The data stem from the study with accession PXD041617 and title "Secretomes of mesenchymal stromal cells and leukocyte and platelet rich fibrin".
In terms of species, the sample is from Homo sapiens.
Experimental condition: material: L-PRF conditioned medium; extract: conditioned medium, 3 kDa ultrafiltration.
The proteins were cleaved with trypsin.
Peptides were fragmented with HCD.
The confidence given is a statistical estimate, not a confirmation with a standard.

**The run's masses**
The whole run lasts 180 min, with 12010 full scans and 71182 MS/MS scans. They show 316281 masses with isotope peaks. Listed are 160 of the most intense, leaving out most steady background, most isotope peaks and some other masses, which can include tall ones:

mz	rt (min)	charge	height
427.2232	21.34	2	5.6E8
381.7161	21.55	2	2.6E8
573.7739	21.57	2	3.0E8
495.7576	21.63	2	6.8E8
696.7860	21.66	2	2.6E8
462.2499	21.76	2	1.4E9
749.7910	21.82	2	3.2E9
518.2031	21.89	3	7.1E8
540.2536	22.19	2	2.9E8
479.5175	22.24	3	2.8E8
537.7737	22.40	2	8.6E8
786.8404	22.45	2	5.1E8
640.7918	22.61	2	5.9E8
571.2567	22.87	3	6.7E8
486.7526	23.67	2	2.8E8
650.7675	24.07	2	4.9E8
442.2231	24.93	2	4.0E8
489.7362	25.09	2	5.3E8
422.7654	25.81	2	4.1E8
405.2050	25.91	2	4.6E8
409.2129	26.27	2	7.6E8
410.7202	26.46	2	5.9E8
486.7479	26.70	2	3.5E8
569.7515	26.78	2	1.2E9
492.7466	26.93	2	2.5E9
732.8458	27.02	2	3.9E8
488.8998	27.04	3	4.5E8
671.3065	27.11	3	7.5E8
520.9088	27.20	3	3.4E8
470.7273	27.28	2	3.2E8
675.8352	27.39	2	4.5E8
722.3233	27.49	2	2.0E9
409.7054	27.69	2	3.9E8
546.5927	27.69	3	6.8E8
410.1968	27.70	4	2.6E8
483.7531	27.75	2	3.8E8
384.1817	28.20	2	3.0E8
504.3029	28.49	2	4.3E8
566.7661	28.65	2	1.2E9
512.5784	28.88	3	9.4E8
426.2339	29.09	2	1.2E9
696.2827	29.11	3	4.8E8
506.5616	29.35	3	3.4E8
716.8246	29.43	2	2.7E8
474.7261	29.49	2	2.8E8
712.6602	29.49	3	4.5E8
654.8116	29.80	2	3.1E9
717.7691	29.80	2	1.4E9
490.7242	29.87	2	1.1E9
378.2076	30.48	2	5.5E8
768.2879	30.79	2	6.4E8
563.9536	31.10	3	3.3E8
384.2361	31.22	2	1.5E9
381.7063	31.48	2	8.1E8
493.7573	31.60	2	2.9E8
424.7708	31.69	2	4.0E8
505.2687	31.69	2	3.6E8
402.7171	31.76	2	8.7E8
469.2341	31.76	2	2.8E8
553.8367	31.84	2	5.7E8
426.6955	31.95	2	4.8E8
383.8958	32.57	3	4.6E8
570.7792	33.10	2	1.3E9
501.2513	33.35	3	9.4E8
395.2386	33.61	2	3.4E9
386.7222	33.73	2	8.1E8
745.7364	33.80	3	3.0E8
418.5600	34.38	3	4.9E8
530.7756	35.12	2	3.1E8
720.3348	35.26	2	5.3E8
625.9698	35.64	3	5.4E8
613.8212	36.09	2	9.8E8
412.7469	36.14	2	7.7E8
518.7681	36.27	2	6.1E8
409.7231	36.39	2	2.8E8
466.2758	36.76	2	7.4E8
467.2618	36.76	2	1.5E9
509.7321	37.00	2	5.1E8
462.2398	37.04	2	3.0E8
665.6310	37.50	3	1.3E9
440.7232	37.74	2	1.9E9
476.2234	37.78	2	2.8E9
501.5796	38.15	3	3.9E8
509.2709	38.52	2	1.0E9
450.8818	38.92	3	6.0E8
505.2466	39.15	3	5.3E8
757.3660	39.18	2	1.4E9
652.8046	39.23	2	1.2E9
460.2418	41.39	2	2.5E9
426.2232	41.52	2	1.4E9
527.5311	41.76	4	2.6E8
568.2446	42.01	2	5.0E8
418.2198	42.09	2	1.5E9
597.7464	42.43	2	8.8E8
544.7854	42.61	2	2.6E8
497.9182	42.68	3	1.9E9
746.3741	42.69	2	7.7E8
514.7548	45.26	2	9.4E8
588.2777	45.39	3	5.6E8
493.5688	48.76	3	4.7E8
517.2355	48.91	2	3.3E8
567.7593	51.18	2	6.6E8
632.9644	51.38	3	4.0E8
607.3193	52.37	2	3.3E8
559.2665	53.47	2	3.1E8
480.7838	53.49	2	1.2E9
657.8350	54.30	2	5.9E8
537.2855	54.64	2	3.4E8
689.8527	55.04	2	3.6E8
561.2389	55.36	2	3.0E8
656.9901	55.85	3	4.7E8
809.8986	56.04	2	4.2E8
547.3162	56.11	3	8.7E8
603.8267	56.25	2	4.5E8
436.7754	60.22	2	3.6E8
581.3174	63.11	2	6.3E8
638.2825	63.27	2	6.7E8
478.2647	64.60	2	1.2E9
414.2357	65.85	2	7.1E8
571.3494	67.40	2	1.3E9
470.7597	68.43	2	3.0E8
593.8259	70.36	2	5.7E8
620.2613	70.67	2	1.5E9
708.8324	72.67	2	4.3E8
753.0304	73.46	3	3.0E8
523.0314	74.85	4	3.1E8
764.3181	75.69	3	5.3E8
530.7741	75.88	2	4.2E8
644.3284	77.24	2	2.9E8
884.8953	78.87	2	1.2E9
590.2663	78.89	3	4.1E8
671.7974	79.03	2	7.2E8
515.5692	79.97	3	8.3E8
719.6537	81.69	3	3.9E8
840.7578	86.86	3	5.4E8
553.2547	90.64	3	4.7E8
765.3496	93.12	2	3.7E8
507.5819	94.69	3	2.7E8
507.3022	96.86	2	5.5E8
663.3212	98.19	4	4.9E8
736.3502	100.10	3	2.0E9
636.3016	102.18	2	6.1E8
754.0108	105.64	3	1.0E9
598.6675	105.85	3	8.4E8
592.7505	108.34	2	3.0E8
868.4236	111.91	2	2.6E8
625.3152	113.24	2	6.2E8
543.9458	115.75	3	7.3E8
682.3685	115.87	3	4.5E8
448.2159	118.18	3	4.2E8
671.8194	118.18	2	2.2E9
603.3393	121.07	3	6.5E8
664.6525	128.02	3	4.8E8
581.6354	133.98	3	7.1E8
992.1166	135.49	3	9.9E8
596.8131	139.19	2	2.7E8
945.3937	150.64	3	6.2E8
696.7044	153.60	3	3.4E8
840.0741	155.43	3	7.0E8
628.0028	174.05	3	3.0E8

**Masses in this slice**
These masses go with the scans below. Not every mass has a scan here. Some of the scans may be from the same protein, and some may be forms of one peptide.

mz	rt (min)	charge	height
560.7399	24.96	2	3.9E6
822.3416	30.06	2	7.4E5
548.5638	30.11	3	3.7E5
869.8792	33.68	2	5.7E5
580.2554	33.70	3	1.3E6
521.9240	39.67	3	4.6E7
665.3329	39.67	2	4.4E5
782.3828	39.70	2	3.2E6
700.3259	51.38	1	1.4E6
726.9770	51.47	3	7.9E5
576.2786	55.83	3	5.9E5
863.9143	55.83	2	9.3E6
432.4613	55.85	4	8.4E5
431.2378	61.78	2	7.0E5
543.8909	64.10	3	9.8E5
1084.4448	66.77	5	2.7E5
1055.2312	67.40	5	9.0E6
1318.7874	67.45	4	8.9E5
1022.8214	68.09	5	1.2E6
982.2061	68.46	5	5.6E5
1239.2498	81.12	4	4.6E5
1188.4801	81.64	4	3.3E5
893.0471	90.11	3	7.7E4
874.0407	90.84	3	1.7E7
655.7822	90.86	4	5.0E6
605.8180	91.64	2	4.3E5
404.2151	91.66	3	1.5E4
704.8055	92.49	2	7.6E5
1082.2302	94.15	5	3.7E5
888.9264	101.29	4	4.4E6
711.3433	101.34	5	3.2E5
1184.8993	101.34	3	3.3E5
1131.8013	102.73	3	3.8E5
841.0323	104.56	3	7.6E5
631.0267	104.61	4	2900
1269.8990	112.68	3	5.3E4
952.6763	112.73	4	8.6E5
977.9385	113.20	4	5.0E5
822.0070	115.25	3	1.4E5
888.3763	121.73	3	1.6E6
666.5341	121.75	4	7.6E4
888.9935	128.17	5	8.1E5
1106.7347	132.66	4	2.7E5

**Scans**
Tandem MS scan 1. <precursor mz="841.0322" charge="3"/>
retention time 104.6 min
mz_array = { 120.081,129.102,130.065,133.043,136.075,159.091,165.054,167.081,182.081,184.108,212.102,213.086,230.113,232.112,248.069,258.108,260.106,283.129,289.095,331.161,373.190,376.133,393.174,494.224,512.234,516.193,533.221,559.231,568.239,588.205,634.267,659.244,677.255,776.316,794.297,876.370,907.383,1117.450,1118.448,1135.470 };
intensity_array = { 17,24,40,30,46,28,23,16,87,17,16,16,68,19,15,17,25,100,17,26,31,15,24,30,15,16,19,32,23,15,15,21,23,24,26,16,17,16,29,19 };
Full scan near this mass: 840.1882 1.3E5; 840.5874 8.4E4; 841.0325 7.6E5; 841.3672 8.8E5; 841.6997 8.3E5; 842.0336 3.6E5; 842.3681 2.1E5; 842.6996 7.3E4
Fragment annotation: y1 +Y at 182.08, y2 +T at 283.13, y4 +TQ at 512.23, b2 +QM at 260.11, b3 +L at 373.19, b4 +C[+57.0215] at 533.22, b5 +T at 634.27, b6 +C[+57.0215] at 794.30, b7 +L at 907.38, b10 +GNG at 1135.47, y3-H2O at 393.17, y4-H2O at 494.22, b4-NH3 at 516.19, b10-H2O at 1117.45, b10-NH3 at 1118.45, a2 at 232.11, internal-TQ-H2O at 212.10, internal-TQ at 230.11, internal-SC[+57.0215] at 248.07, internal-QE at 258.11, internal-C[+57.0215]Q at 289.10, internal-TQT at 331.16, imm(C(cam)) at 133.04, imm(Y) at 136.08
Suggested sequence: QMLC[+57.0215]TC[+57.0215]LGNGVSC[+57.0215]QETAVTQTY (90%)

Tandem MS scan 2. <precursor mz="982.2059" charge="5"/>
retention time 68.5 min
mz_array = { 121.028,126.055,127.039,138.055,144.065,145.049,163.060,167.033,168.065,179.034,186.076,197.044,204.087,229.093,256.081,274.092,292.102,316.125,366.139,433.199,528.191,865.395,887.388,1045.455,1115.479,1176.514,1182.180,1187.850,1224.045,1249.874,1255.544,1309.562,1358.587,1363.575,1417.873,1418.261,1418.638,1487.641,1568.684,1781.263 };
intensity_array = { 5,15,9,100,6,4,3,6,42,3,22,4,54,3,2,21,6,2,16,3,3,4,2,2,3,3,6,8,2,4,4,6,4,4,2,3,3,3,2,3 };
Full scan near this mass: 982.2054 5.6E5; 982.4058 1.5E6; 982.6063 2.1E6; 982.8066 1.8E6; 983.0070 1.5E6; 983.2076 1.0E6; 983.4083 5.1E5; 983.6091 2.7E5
Fragment annotation: nothing assigned
Suggested sequence: none found

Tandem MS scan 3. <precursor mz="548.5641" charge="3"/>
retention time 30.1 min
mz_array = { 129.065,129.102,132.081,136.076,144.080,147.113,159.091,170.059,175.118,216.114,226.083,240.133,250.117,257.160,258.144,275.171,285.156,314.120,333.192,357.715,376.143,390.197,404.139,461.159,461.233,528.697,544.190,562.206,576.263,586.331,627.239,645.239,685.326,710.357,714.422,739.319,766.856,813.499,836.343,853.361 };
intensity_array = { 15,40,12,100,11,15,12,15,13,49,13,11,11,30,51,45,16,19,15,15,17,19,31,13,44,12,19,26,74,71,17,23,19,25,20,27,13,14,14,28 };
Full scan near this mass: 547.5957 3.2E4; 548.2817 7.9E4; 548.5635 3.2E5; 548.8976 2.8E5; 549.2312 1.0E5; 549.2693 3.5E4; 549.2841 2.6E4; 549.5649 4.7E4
Fragment annotation: y1 +K at 147.11, y2 +Q at 275.17, y3 +D at 390.20, y4 +A at 461.23, y5 +D at 576.26, y6 +Y at 739.32, y7 +N at 853.36, b2 +[+57.0215]-WC[+57.0215] at 404.14, b3 +G at 461.16, b4 +T at 562.21, y1-H2O at 129.10, y2-H2O at 257.16, y2-NH3 at 258.14, y7-NH3 at 836.34, b4-H2O at 544.19, b5-H2O at 645.24, a1 at 216.11, a2 at 376.14, imm(Y) at 136.08, imm(W) at 159.09
Suggested sequence: [+57.0215]-WC[+57.0215]GTTQNYDADQK (90%)

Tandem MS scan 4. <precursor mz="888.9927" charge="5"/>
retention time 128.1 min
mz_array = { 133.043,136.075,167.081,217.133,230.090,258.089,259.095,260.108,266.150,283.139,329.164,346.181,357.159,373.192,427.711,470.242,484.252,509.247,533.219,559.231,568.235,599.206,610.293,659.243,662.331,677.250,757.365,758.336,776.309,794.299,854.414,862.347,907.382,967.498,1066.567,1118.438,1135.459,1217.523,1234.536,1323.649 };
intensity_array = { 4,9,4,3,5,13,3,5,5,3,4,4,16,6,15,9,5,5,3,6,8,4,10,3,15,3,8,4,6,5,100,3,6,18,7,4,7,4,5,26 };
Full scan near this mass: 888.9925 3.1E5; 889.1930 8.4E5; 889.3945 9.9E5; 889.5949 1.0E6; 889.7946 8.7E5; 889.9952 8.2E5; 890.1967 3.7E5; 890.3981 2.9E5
Relative to scan 1, the neutral mass is about 1919.85 Da heavier. Shared peaks include that scan's b2, b3, b4, b6, b7 and b10.
Fragment annotation: y3 +NGR at 346.18, y4 +Y at 509.25, y5 +T at 610.29, y6 +F at 757.37, y7 +P at 854.41, y7++ at 427.71, y8 +L at 967.50, y8++ at 484.25, y9 +V at 1066.57, y11 +PC[+57.0215] at 1323.65, y11++ at 662.33, b2 +QM at 260.11, b3 +L at 373.19, b4 +C[+57.0215] at 533.22, b6 +TC[+57.0215] at 794.30, b7 +L at 907.38, b10 +GNG at 1135.46, b11 +V at 1234.54, b10-NH3 at 1118.44, internal-PC[+57.0215] at 258.09, internal-PC[+57.0215]V at 357.16, internal-PC[+57.0215]VL at 470.24, imm(C(cam)) at 133.04, imm(Y) at 136.08
Suggested sequence: QMLC[+57.0215]TC[+57.0215]LGNGVSC[+57.0215]QETAVTQTYGGNSNGEPC[+57.0215]VLPFTYNGR (90%)

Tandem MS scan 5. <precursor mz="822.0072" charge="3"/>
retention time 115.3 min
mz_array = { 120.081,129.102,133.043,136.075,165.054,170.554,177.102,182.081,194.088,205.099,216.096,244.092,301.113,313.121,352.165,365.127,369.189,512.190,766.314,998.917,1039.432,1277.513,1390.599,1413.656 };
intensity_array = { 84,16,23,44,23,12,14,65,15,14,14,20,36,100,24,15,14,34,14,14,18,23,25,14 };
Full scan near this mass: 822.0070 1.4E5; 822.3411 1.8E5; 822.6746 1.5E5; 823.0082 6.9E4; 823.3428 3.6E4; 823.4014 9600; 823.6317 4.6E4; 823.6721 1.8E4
Fragment annotation: y1 +Y at 182.08, y2 +M at 313.12, b2 +FG at 205.10, b3 +F at 352.17, b4 +C[+57.0215] at 512.19, b11 at 1277.51, b12 +I at 1390.60, a2 at 177.10, internal-TN at 216.10, internal-NE at 244.09, internal-NEG at 301.11, internal-GFC[+57.0215] at 365.13, imm(F) at 120.08, imm(C(cam)) at 133.04, imm(Y) at 136.08
Suggested sequence: FGFC[+57.0215]PMAAHEEIC[+57.0215]TTNEGVMY (90%)

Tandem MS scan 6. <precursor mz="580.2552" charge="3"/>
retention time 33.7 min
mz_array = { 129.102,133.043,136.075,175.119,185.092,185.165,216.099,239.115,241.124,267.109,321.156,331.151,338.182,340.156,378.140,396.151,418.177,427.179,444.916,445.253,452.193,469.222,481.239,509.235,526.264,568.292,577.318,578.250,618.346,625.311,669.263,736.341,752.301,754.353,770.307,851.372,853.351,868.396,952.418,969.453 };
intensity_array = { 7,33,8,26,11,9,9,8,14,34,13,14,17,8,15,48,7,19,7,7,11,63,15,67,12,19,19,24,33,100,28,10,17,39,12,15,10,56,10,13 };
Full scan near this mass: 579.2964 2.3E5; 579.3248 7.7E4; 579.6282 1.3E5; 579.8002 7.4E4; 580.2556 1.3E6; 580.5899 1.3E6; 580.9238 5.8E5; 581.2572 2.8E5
Fragment annotation: y1 +R at 175.12, y2 +Y at 338.18, y3 +M at 469.22, y4 +V at 568.29, y5 +G at 625.31, y6 +E at 754.35, y7 +N at 868.40, y8 +T at 969.45, b2 +HE at 267.11, b3 +E at 396.15, b4 +I at 509.24, b5 +C[+57.0215] at 669.26, b6 +T at 770.31, y2-NH3 at 321.16, y3-NH3 at 452.19, y6-H2O at 736.34, y7-NH3 at 851.37, y8-NH3 at 952.42, b3-H2O at 378.14, b6-H2O at 752.30, b7-H2O at 853.35, b7-H2O++ at 427.18, a2 at 239.12, a4 at 481.24, internal-TN at 216.10, imm(C(cam)) at 133.04, imm(Y) at 136.08
Suggested sequence: HEEIC[+57.0215]TTNEGVMYR (99%)

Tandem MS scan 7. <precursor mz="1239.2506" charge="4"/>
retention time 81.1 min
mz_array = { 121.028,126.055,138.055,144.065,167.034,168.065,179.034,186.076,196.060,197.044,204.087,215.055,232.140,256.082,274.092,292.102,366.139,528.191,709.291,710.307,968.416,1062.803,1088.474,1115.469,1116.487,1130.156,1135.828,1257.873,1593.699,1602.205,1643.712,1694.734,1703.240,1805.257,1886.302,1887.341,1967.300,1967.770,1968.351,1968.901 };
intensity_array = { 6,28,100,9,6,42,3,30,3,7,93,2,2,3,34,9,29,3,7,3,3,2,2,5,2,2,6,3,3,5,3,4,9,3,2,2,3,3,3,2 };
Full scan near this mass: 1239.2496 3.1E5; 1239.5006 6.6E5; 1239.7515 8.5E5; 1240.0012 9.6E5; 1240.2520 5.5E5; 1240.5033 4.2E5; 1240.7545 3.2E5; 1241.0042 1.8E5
Fragment annotation: nothing assigned
Suggested sequence: no confident match

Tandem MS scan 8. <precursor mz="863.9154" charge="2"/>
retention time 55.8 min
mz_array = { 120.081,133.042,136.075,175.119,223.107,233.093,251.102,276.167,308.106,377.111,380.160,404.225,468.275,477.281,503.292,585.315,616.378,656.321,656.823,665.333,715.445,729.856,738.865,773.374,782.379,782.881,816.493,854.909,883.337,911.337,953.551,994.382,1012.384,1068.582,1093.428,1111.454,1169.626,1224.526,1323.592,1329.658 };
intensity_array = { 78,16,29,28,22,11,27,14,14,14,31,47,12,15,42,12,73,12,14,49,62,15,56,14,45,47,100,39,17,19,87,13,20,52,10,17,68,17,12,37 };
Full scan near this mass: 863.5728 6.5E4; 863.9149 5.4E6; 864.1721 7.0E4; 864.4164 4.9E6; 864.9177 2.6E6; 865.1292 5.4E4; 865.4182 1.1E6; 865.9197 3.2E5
Fragment annotation: y1 +R at 175.12, y2 +T at 276.17, y3 +Q at 404.23, y4 +V at 503.29, y5 +L at 616.38, y6 +V at 715.45, y7 +T at 816.49, y8 +H at 953.55, y8++ at 477.28, y9 +D at 1068.58, y10 +T at 1169.63, y10++ at 585.32, y11 +C[+57.0215] at 1329.66, y11++ at 665.33, y12++ +F at 738.87, y13++ +S at 782.38, b2 +YS at 251.10, b7 at 911.34, b8 +T at 1012.38, b9 +V at 1111.45, b10 +L at 1224.53, b11 +V at 1323.59, y8-H2O++ at 468.28, y11-H2O++ at 656.32, y11-NH3++ at 656.82, y12-H2O++ at 729.86, y13-H2O++ at 773.37, b2-H2O at 233.09, b3-H2O at 380.16, b8-H2O at 994.38, b9-H2O at 1093.43, a2 at 223.11, a7 at 883.34, parent-H2O++ at 854.91, internal-FC[+57.0215] at 308.11, internal-C[+57.0215]TD at 377.11, imm(F) at 120.08, imm(C(cam)) at 133.04, imm(Y) at 136.08, y13++ iso1 at 782.88
Suggested sequence: YSFC[+57.0215]TDHTVLVQTR (99%)

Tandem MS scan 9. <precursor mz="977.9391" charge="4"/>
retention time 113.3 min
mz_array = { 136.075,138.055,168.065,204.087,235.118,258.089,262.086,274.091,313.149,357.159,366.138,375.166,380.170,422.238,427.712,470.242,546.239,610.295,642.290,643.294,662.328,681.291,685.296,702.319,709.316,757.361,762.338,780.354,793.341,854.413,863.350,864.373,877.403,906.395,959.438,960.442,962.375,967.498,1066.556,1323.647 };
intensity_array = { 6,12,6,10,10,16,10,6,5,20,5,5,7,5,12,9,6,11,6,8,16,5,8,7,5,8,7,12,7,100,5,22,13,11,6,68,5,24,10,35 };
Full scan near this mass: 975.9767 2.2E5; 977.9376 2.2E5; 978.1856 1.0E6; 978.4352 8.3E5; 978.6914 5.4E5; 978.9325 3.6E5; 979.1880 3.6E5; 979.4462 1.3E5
Relative to scan 4, the neutral mass is about 532.20 Da lighter. Shared peaks include scan 4's y5, y6, y7, y7++, y8, y9, y11 and y11++.
Fragment annotation: y5 at 610.30, y6 +F at 757.36, y7 +P at 854.41, y7++ at 427.71, y8 +L at 967.50, y9 +V at 1066.56, y11 +PC[+57.0215] at 1323.65, y11++ at 662.33, b2 +TC[+57.0215] at 262.09, b3 +L at 375.17, b5 +GN at 546.24, b7 +GV at 702.32, b3-H2O at 357.16, b7-NH3 at 685.30, internal-PC[+57.0215] at 258.09, internal-PC[+57.0215]VL at 470.24, imm(Y) at 136.08
Suggested sequence: TC[+57.0215]LGNGVSC[+57.0215]QETAVTQTYGGNSNGEPC[+57.0215]VLPFTYNGR (90%)

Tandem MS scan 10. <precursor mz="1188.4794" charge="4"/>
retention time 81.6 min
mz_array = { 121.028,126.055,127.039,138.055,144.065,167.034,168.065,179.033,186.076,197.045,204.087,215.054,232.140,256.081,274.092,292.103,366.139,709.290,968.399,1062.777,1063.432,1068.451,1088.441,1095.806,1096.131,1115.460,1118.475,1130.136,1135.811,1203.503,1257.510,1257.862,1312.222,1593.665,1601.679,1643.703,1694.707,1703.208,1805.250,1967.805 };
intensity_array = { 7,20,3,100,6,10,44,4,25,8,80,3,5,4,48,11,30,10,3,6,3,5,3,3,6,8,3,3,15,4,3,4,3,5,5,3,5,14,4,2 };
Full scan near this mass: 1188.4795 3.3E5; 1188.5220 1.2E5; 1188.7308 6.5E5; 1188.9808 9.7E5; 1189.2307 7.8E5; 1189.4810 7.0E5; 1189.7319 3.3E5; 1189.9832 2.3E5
Fragment annotation: nothing assigned
Suggested sequence: unassigned

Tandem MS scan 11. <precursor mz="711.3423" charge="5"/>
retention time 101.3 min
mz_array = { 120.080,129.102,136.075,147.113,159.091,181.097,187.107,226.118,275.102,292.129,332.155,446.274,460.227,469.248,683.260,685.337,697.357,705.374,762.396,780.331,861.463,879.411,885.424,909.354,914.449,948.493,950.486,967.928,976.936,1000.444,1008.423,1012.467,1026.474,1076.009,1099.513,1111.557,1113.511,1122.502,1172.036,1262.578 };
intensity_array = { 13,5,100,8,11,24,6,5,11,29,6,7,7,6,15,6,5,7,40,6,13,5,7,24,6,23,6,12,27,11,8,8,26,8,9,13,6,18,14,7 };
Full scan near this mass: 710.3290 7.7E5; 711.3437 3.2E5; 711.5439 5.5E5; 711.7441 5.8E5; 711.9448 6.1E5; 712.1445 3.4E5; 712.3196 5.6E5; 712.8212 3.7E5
Fragment annotation: y1 +K at 147.11, y3 +WL at 446.27, y5 +MQ at 705.37, y6 +G at 762.40, y7 +V at 861.46, y8 +S at 948.49, y9 +Y at 1111.56, b2 +YQ at 292.13, b20++ at 1122.50, b21++ +V at 1172.04, y1-H2O at 129.10, b2-NH3 at 275.10, internal-SV at 187.11, internal-QP at 226.12, internal-PQPH at 460.23, internal-PQPHPQ at 685.34, imm(Y) at 136.08, imm(W) at 159.09
Suggested sequence: YQPQPHPQPPPYGHC[+57.0215]VTDSGVVYSVGMQWLK (90%)

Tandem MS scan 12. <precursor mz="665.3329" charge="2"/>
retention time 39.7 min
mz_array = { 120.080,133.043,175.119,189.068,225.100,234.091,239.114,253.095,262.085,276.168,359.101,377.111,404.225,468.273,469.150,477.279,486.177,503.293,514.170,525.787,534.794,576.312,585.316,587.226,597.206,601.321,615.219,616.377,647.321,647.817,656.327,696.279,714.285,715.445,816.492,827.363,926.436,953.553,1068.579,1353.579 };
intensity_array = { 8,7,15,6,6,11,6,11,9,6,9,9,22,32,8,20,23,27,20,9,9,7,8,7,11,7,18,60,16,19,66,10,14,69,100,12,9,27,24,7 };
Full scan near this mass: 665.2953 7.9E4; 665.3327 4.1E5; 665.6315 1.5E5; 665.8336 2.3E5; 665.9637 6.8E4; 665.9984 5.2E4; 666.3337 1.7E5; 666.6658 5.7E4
Against scan 8, the neutral mass is about 397.16 Da lighter. The peaks in common include that scan's y4, y5, y6, y7, y8, y8++, y9 and y10++. Shifted by that mass: scan 8's b7 to 514.17 (b4 here), b8 to 615.22 (b5 here), b9 to 714.29 (b6 here), b10 to 827.36 (b7 here), b11 to 926.44 (b8 here).
Fragment annotation: y1 +R at 175.12, y2 +T at 276.17, y3 +Q at 404.23, y4 +V at 503.29, y5 +L at 616.38, y6 +V at 715.45, y7 +T at 816.49, y8 +H at 953.55, y8++ at 477.28, y9 +D at 1068.58, y9++ at 534.79, y10++ +T at 585.32, b2 +C[+57.0215]T at 262.09, b3 +D at 377.11, b4 +H at 514.17, b5 +T at 615.22, b6 +V at 714.29, b7 +L at 827.36, b8 +V at 926.44, y8-H2O++ at 468.27, y9-H2O++ at 525.79, y10-H2O++ at 576.31, b3-H2O at 359.10, b5-H2O at 597.21, b6-H2O at 696.28, a1 at 133.04, a2 at 234.09, a4 at 486.18, a5 at 587.23, parent-H2O++ at 656.33, internal-DH-CO at 225.10, internal-HT at 239.11, internal-DH at 253.10
Suggested sequence: C[+57.0215]TDHTVLVQTR (99%)

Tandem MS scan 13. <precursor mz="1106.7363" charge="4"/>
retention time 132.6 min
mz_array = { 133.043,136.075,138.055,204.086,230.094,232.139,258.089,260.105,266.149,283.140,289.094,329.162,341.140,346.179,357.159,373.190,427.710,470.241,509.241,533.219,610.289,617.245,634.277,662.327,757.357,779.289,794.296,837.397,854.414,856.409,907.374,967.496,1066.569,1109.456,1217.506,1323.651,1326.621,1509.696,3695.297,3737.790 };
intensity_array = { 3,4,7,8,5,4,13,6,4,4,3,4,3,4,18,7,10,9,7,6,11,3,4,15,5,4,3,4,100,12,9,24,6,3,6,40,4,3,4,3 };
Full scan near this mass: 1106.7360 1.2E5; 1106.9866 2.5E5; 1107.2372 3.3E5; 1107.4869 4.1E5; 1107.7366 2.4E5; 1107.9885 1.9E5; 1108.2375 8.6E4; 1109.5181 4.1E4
Against scan 4, this peptide measures about 17.01 Da lighter. Shared peaks include that scan's y5, y6, y7, y7++, y8, y9, y11 and y11++. Moved by the same mass: scan 4's b11 to 1217.51.
Fragment annotation: y2 +GR at 232.14, y3 +N at 346.18, y4 +Y at 509.24, y5 +T at 610.29, y6 +F at 757.36, y7 +P at 854.41, y7++ at 427.71, y8 +L at 967.50, y9 +V at 1066.57, y11 +PC[+57.0215] at 1323.65, y11++ at 662.33, y13 +GE at 1509.70, b5 at 617.25, b11 at 1217.51, y3-NH3 at 329.16, y7-NH3 at 837.40, internal-PC[+57.0215]-CO at 230.09, internal-PC[+57.0215] at 258.09, internal-C[+57.0215]V at 260.11, internal-C[+57.0215]Q at 289.09, internal-PC[+57.0215]V at 357.16, internal-C[+57.0215]VL at 373.19, internal-PC[+57.0215]VL at 470.24, imm(C(cam)) at 133.04, imm(Y) at 136.08
Suggested sequence: [-17.0265]-QMLC[+57.0215]TC[+57.0215]LGNGVSC[+57.0215]QETAVTQTYGGNSNGEPC[+57.0215]VLPFTYNGR (90%)

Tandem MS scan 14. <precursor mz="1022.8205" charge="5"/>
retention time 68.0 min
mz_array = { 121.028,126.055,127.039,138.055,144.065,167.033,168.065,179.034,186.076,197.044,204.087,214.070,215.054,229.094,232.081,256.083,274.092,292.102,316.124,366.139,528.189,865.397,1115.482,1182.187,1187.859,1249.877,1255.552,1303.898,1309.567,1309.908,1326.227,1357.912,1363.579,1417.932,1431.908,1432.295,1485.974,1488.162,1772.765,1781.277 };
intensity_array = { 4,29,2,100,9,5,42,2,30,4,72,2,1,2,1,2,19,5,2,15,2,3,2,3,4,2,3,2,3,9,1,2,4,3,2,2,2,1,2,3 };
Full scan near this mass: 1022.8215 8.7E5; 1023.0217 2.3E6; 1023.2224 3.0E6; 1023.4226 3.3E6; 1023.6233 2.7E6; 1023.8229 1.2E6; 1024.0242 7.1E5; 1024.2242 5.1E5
Fragment annotation: nothing assigned
Suggested sequence: unassigned

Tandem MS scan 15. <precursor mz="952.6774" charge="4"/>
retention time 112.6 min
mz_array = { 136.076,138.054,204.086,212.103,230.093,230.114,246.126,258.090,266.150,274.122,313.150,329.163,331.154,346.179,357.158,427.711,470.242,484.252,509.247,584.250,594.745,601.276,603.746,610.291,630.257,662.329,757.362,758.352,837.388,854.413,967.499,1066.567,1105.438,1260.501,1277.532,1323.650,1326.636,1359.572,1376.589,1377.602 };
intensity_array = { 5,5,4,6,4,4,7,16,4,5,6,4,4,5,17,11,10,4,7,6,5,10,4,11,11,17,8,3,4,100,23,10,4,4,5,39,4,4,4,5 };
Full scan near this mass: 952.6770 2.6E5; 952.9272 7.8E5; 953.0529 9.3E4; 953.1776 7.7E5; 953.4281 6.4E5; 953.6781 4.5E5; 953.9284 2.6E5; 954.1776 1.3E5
Relative to scan 9, the neutral mass is about 101.05 Da lighter. The peaks in common include that scan's y5, y6, y7, y7++, y8, y9, y11 and y11++. Moved by the same mass: scan 9's b3 to 274.12 (b2 here), b7 to 601.28 (b6 here).
Fragment annotation: y3 +NGR at 346.18, y4 +Y at 509.25, y5 +T at 610.29, y6 +F at 757.36, y7 +P at 854.41, y7++ at 427.71, y8 +L at 967.50, y8++ at 484.25, y9 +V at 1066.57, y11 +PC[+57.0215] at 1323.65, y11++ at 662.33, b2 +C[+57.0215]L at 274.12, b6 at 601.28, b10 at 1105.44, b12 +TA at 1277.53, b13 +V at 1376.59, y7-NH3 at 837.39, b6-NH3 at 584.25, b12-NH3 at 1260.50, b13-NH3 at 1359.57, a2 at 246.13, internal-TQ-H2O at 212.10, internal-TQ at 230.11, internal-PC[+57.0215] at 258.09, internal-PC[+57.0215]V at 357.16, internal-PC[+57.0215]VL at 470.24, imm(Y) at 136.08, b13 iso1 at 1377.60
Suggested sequence: C[+57.0215]LGNGVSC[+57.0215]QETAVTQTYGGNSNGEPC[+57.0215]VLPFTYNGR (90%)

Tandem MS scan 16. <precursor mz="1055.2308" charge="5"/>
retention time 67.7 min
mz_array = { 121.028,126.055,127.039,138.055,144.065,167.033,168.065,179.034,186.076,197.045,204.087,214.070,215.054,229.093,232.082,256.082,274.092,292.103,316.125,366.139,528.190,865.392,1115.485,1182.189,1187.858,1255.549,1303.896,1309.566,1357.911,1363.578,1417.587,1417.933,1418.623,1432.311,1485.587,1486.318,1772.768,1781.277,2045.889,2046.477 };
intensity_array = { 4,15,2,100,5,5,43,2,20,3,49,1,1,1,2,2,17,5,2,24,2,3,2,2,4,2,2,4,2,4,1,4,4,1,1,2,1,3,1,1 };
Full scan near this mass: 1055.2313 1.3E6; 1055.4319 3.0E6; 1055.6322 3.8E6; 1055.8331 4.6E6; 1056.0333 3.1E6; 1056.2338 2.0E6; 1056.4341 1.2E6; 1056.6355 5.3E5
Fragment annotation: nothing assigned
Suggested sequence: no peptide assigned

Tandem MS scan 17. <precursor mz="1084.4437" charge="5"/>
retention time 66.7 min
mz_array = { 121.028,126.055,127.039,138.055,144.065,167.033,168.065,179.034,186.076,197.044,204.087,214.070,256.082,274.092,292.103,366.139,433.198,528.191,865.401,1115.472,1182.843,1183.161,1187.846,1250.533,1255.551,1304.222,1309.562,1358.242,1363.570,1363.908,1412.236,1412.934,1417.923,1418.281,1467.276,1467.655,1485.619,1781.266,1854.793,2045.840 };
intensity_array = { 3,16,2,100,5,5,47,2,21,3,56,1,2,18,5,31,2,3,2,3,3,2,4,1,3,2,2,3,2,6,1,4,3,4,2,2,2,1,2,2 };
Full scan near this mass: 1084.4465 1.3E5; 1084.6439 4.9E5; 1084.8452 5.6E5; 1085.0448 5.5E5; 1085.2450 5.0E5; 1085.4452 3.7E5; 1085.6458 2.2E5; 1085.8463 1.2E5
Fragment annotation: nothing assigned
Suggested sequence: unassigned

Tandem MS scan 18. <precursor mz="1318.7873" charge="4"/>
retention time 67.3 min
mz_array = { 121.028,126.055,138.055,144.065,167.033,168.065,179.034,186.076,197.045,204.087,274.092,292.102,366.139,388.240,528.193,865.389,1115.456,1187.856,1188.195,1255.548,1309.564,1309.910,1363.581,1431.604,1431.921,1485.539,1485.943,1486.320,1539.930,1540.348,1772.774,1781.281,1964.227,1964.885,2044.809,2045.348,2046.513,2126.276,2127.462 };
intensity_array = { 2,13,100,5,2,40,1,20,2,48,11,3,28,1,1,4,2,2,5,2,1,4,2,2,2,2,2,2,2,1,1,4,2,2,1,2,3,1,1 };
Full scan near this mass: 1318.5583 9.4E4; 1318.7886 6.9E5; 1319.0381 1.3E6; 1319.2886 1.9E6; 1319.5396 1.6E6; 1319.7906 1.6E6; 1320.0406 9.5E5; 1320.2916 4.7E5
Fragment annotation: nothing assigned
Suggested sequence: unidentified

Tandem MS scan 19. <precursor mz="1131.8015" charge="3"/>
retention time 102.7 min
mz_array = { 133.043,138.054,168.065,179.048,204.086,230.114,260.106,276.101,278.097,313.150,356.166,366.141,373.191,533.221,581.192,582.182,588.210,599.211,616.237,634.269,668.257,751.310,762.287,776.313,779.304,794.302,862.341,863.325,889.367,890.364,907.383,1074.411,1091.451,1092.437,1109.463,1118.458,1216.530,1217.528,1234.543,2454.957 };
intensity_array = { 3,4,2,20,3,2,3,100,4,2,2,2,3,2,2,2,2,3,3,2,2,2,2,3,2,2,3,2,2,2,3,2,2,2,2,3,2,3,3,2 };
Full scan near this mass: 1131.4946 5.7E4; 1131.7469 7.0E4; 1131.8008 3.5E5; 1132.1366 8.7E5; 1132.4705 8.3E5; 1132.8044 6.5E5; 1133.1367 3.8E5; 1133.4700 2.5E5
Compared with scan 1, this peptide measures about 872.31 Da heavier. Recurring here: scan 1's b2, b3, b4, b5, b6 and b7.
Fragment annotation: y1 +C[+57.0215] at 179.05, y2 +P at 276.10, b2 +QM at 260.11, b3 +L at 373.19, b4 +C[+57.0215] at 533.22, b5 +T at 634.27, b6 +C[+57.0215] at 794.30, b7 +L at 907.38, b11 at 1234.54, b3-NH3 at 356.17, b7-H2O at 889.37, b7-NH3 at 890.36, b11-H2O at 1216.53, internal-TQ at 230.11, imm(C(cam)) at 133.04
Suggested sequence: QMLC[+57.0215]TC[+57.0215]LGNGVSC[+57.0215]QETAVTQTYGGNSNGEPC[+57.0215] (90%)

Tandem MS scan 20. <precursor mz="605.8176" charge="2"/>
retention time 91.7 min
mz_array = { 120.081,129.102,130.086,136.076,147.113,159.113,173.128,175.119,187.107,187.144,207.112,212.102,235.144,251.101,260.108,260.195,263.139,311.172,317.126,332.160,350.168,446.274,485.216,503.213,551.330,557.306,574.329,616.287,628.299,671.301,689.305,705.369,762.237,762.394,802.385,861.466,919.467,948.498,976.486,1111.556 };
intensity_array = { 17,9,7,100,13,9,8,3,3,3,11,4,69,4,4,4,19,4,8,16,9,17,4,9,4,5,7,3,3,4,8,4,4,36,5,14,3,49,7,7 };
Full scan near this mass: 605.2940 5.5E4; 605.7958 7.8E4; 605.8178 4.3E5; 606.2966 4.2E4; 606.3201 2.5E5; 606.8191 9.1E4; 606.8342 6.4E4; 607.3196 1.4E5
Against scan 11, this peptide measures about 2342.05 Da lighter. Recurring here: that scan's y1, y3, y5, y6, y7, y8 and y9.
Fragment annotation: y1 +K at 147.11, y2 +L at 260.20, y3 +W at 446.27, y4 +Q at 574.33, y5 +M at 705.37, y6 +G at 762.39, y7 +V at 861.47, y8 +S at 948.50, y9 +Y at 1111.56, b2 +VY at 263.14, b3 +S at 350.17, y1-H2O at 129.10, y1-NH3 at 130.09, y4-NH3 at 557.31, b3-H2O at 332.16, a2 at 235.14, internal-SV-CO at 159.11, internal-SV at 187.11, internal-YS at 251.10, internal-GMQ at 317.13, imm(Y) at 136.08
Suggested sequence: VYSVGMQWLK (99%)

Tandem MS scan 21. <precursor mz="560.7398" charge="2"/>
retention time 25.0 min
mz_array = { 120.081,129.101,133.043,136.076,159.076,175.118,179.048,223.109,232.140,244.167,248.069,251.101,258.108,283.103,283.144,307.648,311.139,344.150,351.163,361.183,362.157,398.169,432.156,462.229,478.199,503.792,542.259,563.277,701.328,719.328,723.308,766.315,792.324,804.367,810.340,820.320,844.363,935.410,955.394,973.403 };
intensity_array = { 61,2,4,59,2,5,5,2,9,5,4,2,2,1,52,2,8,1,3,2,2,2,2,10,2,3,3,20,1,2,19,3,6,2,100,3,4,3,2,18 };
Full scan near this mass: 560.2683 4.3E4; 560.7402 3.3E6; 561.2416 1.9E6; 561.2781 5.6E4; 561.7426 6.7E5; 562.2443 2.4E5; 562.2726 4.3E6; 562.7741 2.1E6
Fragment annotation: y1 +R at 175.12, y2 +G at 232.14, y3 +E at 361.18, y4 +T at 462.23, y5 +T at 563.28, y6 +C[+57.0215] at 723.31, y6++ at 362.16, y7 +S at 810.34, y8 +Y at 973.40, b2 +FY at 311.14, b3 +S at 398.17, y7-H2O at 792.32, y8-H2O at 955.39, y8-H2O++ at 478.20, a2 at 283.14, internal-YS-CO at 223.11, internal-SC[+57.0215] at 248.07, internal-YS at 251.10, imm(F) at 120.08, imm(C(cam)) at 133.04, imm(Y) at 136.08
Suggested sequence: FYSC[+57.0215]TTEGR (99%)

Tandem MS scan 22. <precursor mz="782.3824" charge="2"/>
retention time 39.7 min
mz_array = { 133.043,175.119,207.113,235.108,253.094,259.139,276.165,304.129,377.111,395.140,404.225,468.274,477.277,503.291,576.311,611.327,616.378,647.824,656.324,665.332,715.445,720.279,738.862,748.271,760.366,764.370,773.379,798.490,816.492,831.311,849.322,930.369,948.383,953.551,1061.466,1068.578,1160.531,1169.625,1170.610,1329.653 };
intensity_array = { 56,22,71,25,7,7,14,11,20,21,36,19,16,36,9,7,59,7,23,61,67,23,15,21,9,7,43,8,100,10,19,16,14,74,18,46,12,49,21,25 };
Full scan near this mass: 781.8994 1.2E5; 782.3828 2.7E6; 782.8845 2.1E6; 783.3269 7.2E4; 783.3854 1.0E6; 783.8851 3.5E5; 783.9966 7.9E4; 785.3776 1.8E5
Compared with scan 8, the neutral mass is about 163.07 Da lighter. The peaks in common include that scan's y7, y8, y8++, y9, y10, y11, y11++ and y12++. Shifted by that mass: that scan's b7 to 748.27 (b6 here), b8 to 849.32 (b7 here), b9 to 948.38 (b8 here), b10 to 1061.47 (b9 here), b11 to 1160.53 (b10 here).
Fragment annotation: y1 +R at 175.12, y2 +T at 276.17, y3 +Q at 404.23, y4 +V at 503.29, y5 +L at 616.38, y6 +V at 715.45, y7 +T at 816.49, y8 +H at 953.55, y8++ at 477.28, y9 +D at 1068.58, y10 +T at 1169.63, y11 +C[+57.0215] at 1329.65, y11++ at 665.33, y12++ +F at 738.86, b2 +SF at 235.11, b3 +C[+57.0215] at 395.14, b6 +TDH at 748.27, b7 +T at 849.32, b8 +V at 948.38, b9 +L at 1061.47, b10 +V at 1160.53, y2-NH3 at 259.14, y7-H2O at 798.49, y8-H2O++ at 468.27, y10-H2O++ at 576.31, y11-H2O++ at 656.32, b7-H2O at 831.31, b8-H2O at 930.37, a2 at 207.11, a6 at 720.28, parent-H2O++ at 773.38, internal-DH at 253.09, internal-C[+57.0215]TD at 377.11, imm(C(cam)) at 133.04
Suggested sequence: SFC[+57.0215]TDHTVLVQTR (99%)

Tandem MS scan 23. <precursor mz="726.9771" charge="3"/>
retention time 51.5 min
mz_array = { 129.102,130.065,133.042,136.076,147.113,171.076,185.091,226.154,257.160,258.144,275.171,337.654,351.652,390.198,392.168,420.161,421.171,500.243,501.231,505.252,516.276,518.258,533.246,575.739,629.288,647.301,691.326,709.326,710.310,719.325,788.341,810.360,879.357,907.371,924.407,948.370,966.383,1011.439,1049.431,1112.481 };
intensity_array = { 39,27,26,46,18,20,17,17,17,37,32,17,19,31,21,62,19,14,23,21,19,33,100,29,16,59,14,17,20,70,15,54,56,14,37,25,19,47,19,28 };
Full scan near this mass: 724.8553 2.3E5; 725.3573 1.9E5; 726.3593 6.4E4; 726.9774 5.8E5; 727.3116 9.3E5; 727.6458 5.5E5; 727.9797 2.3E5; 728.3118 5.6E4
Fragment annotation: y1 +K at 147.11, y2 +Q at 275.17, y3 +D at 390.20, y4 +Q at 518.26, y5 +E at 647.30, y6 +Y at 810.36, y7 +N at 924.41, y8 +S at 1011.44, y9 +T at 1112.48, b4 at 420.16, b5 +L at 533.25, b6 +W at 719.33, b7 +C[+57.0215] at 879.36, b8 +S at 966.38, y1-H2O at 129.10, y2-H2O at 257.16, y2-NH3 at 258.14, y4-H2O at 500.24, y4-NH3 at 501.23, y5-H2O at 629.29, y7-NH3 at 907.37, b6-NH3++ at 351.65, b8-H2O at 948.37, b9-H2O at 1049.43, b10-H2O++ at 575.74, a4 at 392.17, a5 at 505.25, a6 at 691.33, internal-YEQ at 421.17, imm(C(cam)) at 133.04, imm(Y) at 136.08
Suggested sequence: QD[-18.0106]GHLWC[+57.0215]STTSNYEQDQK (75%); or QDGHLWC[+57.0215]S[-18.0106]TTSNYEQDQK (5%)
Localization is not certain.

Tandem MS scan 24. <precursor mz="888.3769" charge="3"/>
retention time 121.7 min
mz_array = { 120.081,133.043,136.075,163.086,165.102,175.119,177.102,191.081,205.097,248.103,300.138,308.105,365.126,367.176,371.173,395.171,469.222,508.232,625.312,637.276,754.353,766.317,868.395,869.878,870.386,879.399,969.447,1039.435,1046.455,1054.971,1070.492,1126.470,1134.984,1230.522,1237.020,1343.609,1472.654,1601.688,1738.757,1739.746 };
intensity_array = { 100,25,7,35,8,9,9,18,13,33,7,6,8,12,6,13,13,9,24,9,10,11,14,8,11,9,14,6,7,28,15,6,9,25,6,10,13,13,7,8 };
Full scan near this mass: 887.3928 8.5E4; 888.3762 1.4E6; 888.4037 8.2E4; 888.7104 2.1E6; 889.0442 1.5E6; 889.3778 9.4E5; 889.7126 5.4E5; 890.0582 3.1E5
Relative to scan 6, the neutral mass is about 924.37 Da heavier. The peaks in common include scan 6's y1, y3, y5, y6, y7 and y8.
Fragment annotation: y1 +R at 175.12, y3 +MY at 469.22, y5 +GV at 625.31, y6 +E at 754.35, y7 +N at 868.40, y8 +T at 969.45, y9 +T at 1070.49, y10 +C[+57.0215] at 1230.52, y11 +I at 1343.61, y12 +E at 1472.65, y13 +E at 1601.69, y14 +H at 1738.76, y14++ at 869.88, y18++ at 1054.97, y19++ +C[+57.0215] at 1134.98, y21++ +GF at 1237.02, b1 +[+43.0058]-F at 191.08, b2 +G at 248.10, b3 +F at 395.17, y18-NH3++ at 1046.46, y19-NH3++ at 1126.47, a1 at 163.09, a3 at 367.18, internal-GF-CO at 177.10, internal-GF at 205.10, internal-PMA at 300.14, internal-FC[+57.0215] at 308.11, internal-GFC[+57.0215] at 365.13, internal-PMAA at 371.17, internal-PMAAH at 508.23, internal-PMAAHE at 637.28, imm(F) at 120.08, imm(C(cam)) at 133.04, imm(Y) at 136.08, y14++ iso1 at 870.39, y14 iso1 at 1739.75
Suggested sequence: [+43.0058]-FGFC[+57.0215]PMAAHEEIC[+57.0215]TTNEGVMYR (90%)

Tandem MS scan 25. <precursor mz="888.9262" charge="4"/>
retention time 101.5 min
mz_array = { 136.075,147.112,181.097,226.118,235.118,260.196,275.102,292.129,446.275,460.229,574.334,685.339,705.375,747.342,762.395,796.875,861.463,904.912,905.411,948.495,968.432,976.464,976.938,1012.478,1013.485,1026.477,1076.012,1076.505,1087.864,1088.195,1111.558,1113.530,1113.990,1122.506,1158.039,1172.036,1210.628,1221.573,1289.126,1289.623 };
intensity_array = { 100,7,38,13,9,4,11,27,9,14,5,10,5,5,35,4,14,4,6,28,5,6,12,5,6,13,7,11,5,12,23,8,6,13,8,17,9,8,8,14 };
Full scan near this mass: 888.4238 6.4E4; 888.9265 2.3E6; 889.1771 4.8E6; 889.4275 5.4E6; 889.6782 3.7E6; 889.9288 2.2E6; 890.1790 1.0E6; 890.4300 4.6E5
Same neutral mass as scan 11, in a different charge state and at about the same time. The peaks in common include that scan's b21++, y1, y3, y5, y6, y7, y8 and y9.
Fragment annotation: y1 +K at 147.11, y2 +L at 260.20, y3 +W at 446.28, y4 +Q at 574.33, y5 +M at 705.38, y6 +G at 762.40, y7 +V at 861.46, y8 +S at 948.50, y9 +Y at 1111.56, y10 +V at 1210.63, y23++ at 1289.13, y29+++ at 1087.86, b2 +YQ at 292.13, b8 at 976.46, b20++ at 1122.51, b21++ +V at 1172.04, b22++ +V at 1221.57, b2-NH3 at 275.10, b20-NH3++ at 1113.99, internal-QP at 226.12, internal-PH at 235.12, internal-PQPH at 460.23, internal-PQPHPQ at 685.34, imm(Y) at 136.08, y29+++ iso1 at 1088.20, y23++ iso1 at 1289.62
Suggested sequence: YQPQPHPQPPPYGHC[+57.0215]VTDSGVVYSVGMQWLK (90%)

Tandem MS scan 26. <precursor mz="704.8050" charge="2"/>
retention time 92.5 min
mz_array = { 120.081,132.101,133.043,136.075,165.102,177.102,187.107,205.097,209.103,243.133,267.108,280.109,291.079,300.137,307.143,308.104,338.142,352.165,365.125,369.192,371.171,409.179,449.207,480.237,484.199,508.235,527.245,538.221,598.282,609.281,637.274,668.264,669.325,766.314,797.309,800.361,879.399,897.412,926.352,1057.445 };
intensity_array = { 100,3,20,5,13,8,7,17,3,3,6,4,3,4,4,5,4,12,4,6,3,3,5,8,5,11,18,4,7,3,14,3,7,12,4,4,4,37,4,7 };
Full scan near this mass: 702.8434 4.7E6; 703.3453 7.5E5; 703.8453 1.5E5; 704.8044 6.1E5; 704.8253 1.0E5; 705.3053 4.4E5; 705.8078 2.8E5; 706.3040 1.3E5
Fragment annotation: y1 +I at 132.10, y4 +HEE at 527.25, y5 +A at 598.28, y6 +A at 669.33, y7 +M at 800.36, y8 +P at 897.41, y8++ at 449.21, y9 +C[+57.0215] at 1057.45, b2 +FG at 205.10, b3 +F at 352.17, y2-H2O at 243.13, y8-H2O at 879.40, a2 at 177.10, internal-AH at 209.10, internal-HE at 267.11, internal-FC[+57.0215]-CO at 280.11, internal-PMA at 300.14, internal-FC[+57.0215] at 308.10, internal-AHE at 338.14, internal-GFC[+57.0215] at 365.13, internal-PMAA at 371.17, internal-AAHE at 409.18, internal-PMAAH at 508.24, internal-PMAAHE at 637.27, imm(F) at 120.08, imm(C(cam)) at 133.04
Suggested sequence: FGFC[+57.0215]PMAAHEEI (99%)

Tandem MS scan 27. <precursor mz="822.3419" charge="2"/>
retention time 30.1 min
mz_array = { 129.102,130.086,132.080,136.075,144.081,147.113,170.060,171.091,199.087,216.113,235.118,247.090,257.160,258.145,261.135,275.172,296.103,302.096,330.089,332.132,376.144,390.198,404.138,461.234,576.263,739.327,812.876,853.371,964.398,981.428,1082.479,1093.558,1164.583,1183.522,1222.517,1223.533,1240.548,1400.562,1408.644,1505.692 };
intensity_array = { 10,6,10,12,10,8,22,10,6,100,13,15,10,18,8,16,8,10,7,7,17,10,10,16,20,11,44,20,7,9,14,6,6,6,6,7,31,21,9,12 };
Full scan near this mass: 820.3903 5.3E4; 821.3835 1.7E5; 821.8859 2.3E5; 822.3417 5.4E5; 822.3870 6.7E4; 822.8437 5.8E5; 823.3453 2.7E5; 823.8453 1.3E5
Same neutral mass as scan 3, at another charge and at about the same time. Recurring here: scan 3's b2, y1, y2, y3, y4, y5, y6 and y7.
Fragment annotation: y1 +K at 147.11, y2 +Q at 275.17, y3 +D at 390.20, y4 +A at 461.23, y5 +D at 576.26, y6 +Y at 739.33, y7 +N at 853.37, y8 +Q at 981.43, y9 +T at 1082.48, y10 +T at 1183.52, y11 +G at 1240.55, y12 +C[+57.0215] at 1400.56, b2 +[+57.0215]-WC[+57.0215] at 404.14, y1-H2O at 129.10, y1-NH3 at 130.09, y2-H2O at 257.16, y2-NH3 at 258.15, y8-NH3 at 964.40, a1 at 216.11, a2 at 376.14, internal-DAD at 302.10, imm(Y) at 136.08
Suggested sequence: [+57.0215]-WC[+57.0215]GTTQNYDADQK (85%)

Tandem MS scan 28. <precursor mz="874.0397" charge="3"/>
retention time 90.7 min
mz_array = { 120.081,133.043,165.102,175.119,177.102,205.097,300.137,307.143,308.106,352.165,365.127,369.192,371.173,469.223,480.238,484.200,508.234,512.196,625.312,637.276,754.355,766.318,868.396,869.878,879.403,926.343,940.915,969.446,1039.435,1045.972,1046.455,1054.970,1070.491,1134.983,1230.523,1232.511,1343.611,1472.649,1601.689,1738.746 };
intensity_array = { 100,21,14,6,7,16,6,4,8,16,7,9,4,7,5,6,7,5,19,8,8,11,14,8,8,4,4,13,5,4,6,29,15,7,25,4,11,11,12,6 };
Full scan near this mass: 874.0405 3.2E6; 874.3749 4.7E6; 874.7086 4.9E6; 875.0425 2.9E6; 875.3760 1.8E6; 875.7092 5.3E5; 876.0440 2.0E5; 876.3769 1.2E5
Against scan 24, the neutral mass is about 43.01 Da lighter. Recurring here: scan 24's y10, y11, y12, y13, y14, y14++, y18++ and y19++. Shifted by that mass: that scan's b2 to 205.10, b3 to 352.17.
Fragment annotation: y1 +R at 175.12, y3 +MY at 469.22, y5 +GV at 625.31, y6 +E at 754.36, y7 +N at 868.40, y8 +T at 969.45, y9 +T at 1070.49, y10 +C[+57.0215] at 1230.52, y11 +I at 1343.61, y12 +E at 1472.65, y13 +E at 1601.69, y14 +H at 1738.75, y14++ at 869.88, y16++ +AA at 940.92, y18++ +PM at 1054.97, y19++ +C[+57.0215] at 1134.98, b2 +FG at 205.10, b3 +F at 352.17, b4 +C[+57.0215] at 512.20, y18-NH3++ at 1046.46, a2 at 177.10, a4 at 484.20, internal-PMA at 300.14, internal-FC[+57.0215] at 308.11, internal-GFC[+57.0215] at 365.13, internal-PMAA at 371.17, internal-PMAAH at 508.23, internal-PMAAHE at 637.28, imm(F) at 120.08, imm(C(cam)) at 133.04
Suggested sequence: FGFC[+57.0215]PMAAHEEIC[+57.0215]TTNEGVMYR (99%)

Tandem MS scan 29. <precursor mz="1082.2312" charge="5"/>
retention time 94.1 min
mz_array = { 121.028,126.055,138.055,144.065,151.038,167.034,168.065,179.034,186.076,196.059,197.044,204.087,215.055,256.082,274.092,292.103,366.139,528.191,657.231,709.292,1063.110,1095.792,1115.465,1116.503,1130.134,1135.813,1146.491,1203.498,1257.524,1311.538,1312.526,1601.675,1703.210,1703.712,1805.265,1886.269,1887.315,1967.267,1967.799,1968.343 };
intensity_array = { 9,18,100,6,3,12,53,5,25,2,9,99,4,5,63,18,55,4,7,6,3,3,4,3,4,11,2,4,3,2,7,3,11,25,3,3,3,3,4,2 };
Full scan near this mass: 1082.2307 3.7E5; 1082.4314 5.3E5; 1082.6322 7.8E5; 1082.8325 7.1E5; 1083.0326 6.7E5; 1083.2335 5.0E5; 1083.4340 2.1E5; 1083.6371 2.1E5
Fragment annotation: nothing assigned
Suggested sequence: no confident match

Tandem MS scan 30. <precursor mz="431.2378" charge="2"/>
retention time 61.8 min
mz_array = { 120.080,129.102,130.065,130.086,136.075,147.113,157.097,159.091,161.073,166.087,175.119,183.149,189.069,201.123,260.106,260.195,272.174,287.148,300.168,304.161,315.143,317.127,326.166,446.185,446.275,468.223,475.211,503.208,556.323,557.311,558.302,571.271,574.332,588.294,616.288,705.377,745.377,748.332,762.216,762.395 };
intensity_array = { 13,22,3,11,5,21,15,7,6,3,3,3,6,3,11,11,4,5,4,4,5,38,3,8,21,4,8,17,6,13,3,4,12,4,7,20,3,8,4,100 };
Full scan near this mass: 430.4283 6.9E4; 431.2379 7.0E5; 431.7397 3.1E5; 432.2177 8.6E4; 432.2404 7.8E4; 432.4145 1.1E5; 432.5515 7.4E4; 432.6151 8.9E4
Relative to scan 20, the neutral mass is about 349.16 Da lighter. Recurring here: that scan's y1, y2, y3, y4, y5 and y6.
Fragment annotation: y1 +K at 147.11, y2 +L at 260.20, y3 +W at 446.28, y4 +Q at 574.33, y5 +M at 705.38, y6 +G at 762.40, b2 +VG at 157.10, y1-NH3 at 130.09, y4-H2O at 556.32, y4-NH3 at 557.31, a2 at 129.10, internal-GM-CO at 161.07, internal-GM at 189.07, internal-MQ at 260.11, internal-WL-CO at 272.17, internal-QW-CO at 287.15, internal-WL at 300.17, internal-QW at 315.14, internal-GMQ at 317.13, internal-MQW at 446.19, internal-GMQW at 503.21, imm(W) at 159.09
Suggested sequence: VGMQWLK (99%)

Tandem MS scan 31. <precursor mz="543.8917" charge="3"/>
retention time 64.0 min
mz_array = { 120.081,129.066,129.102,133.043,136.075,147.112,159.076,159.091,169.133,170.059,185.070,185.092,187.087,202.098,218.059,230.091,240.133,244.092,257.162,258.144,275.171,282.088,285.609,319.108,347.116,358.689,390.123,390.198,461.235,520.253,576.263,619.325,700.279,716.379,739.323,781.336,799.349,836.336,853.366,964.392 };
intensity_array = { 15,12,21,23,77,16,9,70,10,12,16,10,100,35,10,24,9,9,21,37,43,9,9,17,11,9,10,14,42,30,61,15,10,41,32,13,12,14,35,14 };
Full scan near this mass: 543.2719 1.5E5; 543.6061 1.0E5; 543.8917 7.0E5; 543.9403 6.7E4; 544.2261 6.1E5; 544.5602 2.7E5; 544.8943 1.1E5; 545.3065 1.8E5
Compared with scan 27, the neutral mass is about 14.02 Da lighter. Shared peaks include scan 27's y1, y2, y3, y4, y5, y6 and y7. Shifted by that mass: that scan's b2 to 390.12.
Fragment annotation: y1 +K at 147.11, y2 +Q at 275.17, y3 +D at 390.20, y4 +A at 461.24, y5 +D at 576.26, y6 +Y at 739.32, y7 +N at 853.37, b1 +[+43.0058]-W at 230.09, b2 +C[+57.0215] at 390.12, y1-H2O at 129.10, y2-H2O at 257.16, y2-NH3 at 258.14, y3-NH3++ at 187.09, y7-NH3 at 836.34, y8-NH3 at 964.39, a1 at 202.10, internal-GT at 159.08, internal-C[+57.0215]G at 218.06, internal-DQ at 244.09, internal-C[+57.0215]GT at 319.11, imm(C(cam)) at 133.04, imm(Y) at 136.08, imm(W) at 159.09
Suggested sequence: [+43.0058]-WC[+57.0215]GTTQNYDADQK (75%)

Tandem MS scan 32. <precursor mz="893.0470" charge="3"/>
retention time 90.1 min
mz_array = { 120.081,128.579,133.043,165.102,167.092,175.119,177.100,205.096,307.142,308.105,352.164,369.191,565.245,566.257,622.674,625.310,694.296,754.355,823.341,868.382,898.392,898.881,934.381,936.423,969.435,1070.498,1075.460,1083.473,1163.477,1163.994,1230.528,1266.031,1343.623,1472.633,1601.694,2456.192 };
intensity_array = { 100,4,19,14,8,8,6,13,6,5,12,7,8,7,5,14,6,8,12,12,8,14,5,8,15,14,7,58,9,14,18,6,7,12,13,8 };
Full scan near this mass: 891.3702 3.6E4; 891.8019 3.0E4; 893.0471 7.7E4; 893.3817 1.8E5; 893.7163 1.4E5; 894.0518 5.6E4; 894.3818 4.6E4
Against scan 28, this peptide measures about 57.02 Da heavier. The peaks in common include that scan's y6, y7, y8, y9, y10, y11, y12 and y13. Moved by the same mass, divided by the ion's charge: that scan's y14++ to 898.39, y18++ to 1083.47, y19++ to 1163.48.
Fragment annotation: y1 +R at 175.12, y5 at 625.31, y6 +E at 754.36, y7 +N at 868.38, y8 +T at 969.44, y9 +T at 1070.50, y10 +C[+57.0215] at 1230.53, y11 +I at 1343.62, y12 +E at 1472.63, y13 +E at 1601.69, y14++ +H[+57.0215] at 898.39, y18++ at 1083.47, y19++ +C[+57.0215] at 1163.48, b2 +FG at 205.10, b3 +F at 352.16, a2 at 177.10, internal-FC[+57.0215] at 308.11, internal-H[+57.0215]EEI at 566.26, internal-PMAAH[+57.0215]E at 694.30, imm(F) at 120.08, imm(C(cam)) at 133.04
Suggested sequence: FGFC[+57.0215]PMAAH[+57.0215]EEIC[+57.0215]TTNEGVMYR (85%)

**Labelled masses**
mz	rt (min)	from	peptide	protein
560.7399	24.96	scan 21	FYSC[+57.0215]TTEGR	FN1
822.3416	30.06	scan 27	[+57.0215]-WC[+57.0215]GTTQNYDADQK	FN1
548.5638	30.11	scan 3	[+57.0215]-WC[+57.0215]GTTQNYDADQK	FN1
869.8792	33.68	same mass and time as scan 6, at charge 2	HEEIC[+57.0215]TTNEGVMYR	FN1
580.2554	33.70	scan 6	HEEIC[+57.0215]TTNEGVMYR	FN1
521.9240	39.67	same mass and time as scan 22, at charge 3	SFC[+57.0215]TDHTVLVQTR	FN1
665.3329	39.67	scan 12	C[+57.0215]TDHTVLVQTR	FN1
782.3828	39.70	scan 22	SFC[+57.0215]TDHTVLVQTR	FN1
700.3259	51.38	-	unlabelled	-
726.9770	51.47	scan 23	QD[-18.0106]GHLWC[+57.0215]STTSNYEQDQK (uncertain)	FN1, if the peptide is right
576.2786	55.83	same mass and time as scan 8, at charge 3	YSFC[+57.0215]TDHTVLVQTR	FN1
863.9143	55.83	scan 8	YSFC[+57.0215]TDHTVLVQTR	FN1
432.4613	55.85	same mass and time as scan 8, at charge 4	YSFC[+57.0215]TDHTVLVQTR	FN1
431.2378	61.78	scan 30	VGMQWLK	FN1
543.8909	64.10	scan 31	[+43.0058]-WC[+57.0215]GTTQNYDADQK (uncertain)	FN1, if the peptide is right
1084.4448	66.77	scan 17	unlabelled	-
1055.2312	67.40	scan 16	unlabelled	-
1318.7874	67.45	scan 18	unlabelled	-
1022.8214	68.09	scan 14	unlabelled	-
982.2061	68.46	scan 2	unlabelled	-
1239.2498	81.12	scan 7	unlabelled	-
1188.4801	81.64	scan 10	unlabelled	-
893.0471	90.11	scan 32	FGFC[+57.0215]PMAAH[+57.0215]EEIC[+57.0215]TTNEGVMYR	FN1
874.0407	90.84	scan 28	FGFC[+57.0215]PMAAHEEIC[+57.0215]TTNEGVMYR	FN1
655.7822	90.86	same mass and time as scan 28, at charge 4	FGFC[+57.0215]PMAAHEEIC[+57.0215]TTNEGVMYR	FN1
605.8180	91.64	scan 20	VYSVGMQWLK	FN1
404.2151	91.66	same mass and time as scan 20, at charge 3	VYSVGMQWLK	FN1
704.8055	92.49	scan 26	FGFC[+57.0215]PMAAHEEI	FN1
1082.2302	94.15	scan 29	unlabelled	-
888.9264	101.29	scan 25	YQPQPHPQPPPYGHC[+57.0215]VTDSGVVYSVGMQWLK	FN1
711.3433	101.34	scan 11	YQPQPHPQPPPYGHC[+57.0215]VTDSGVVYSVGMQWLK	FN1
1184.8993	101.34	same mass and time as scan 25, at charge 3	YQPQPHPQPPPYGHC[+57.0215]VTDSGVVYSVGMQWLK	FN1
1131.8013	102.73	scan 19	QMLC[+57.0215]TC[+57.0215]LGNGVSC[+57.0215]QETAVTQTYGGNSNGEPC[+57.0215]	FN1
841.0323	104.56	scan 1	QMLC[+57.0215]TC[+57.0215]LGNGVSC[+57.0215]QETAVTQTY	FN1
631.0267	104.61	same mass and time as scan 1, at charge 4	QMLC[+57.0215]TC[+57.0215]LGNGVSC[+57.0215]QETAVTQTY	FN1
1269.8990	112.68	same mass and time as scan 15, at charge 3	C[+57.0215]LGNGVSC[+57.0215]QETAVTQTYGGNSNGEPC[+57.0215]VLPFTYNGR	FN1
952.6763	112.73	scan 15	C[+57.0215]LGNGVSC[+57.0215]QETAVTQTYGGNSNGEPC[+57.0215]VLPFTYNGR	FN1
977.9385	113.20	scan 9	TC[+57.0215]LGNGVSC[+57.0215]QETAVTQTYGGNSNGEPC[+57.0215]VLPFTYNGR	FN1
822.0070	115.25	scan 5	FGFC[+57.0215]PMAAHEEIC[+57.0215]TTNEGVMY	FN1
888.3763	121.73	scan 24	[+43.0058]-FGFC[+57.0215]PMAAHEEIC[+57.0215]TTNEGVMYR	FN1
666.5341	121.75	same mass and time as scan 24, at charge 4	[+43.0058]-FGFC[+57.0215]PMAAHEEIC[+57.0215]TTNEGVMYR	FN1
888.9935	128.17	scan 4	QMLC[+57.0215]TC[+57.0215]LGNGVSC[+57.0215]QETAVTQTYGGNSNGEPC[+57.0215]VLPFTYNGR	FN1
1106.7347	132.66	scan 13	[-17.0265]-QMLC[+57.0215]TC[+57.0215]LGNGVSC[+57.0215]QETAVTQTYGGNSNGEPC[+57.0215]VLPFTYNGR	FN1

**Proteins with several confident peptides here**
- Scans 1, 3, 4, 5, 6, 8, 9, 11, 12, 13, 15, 19, 20, 21, 22, 24, 25, 26, 27, 28, 30 and 32: 17 peptides of Fibronectin (FN1, P02751). These scans cover residues 294-324, 330-369, 371-379, 398-411 and 445-479 of its 2477 residues. Scans 23 and 31 may belong here too.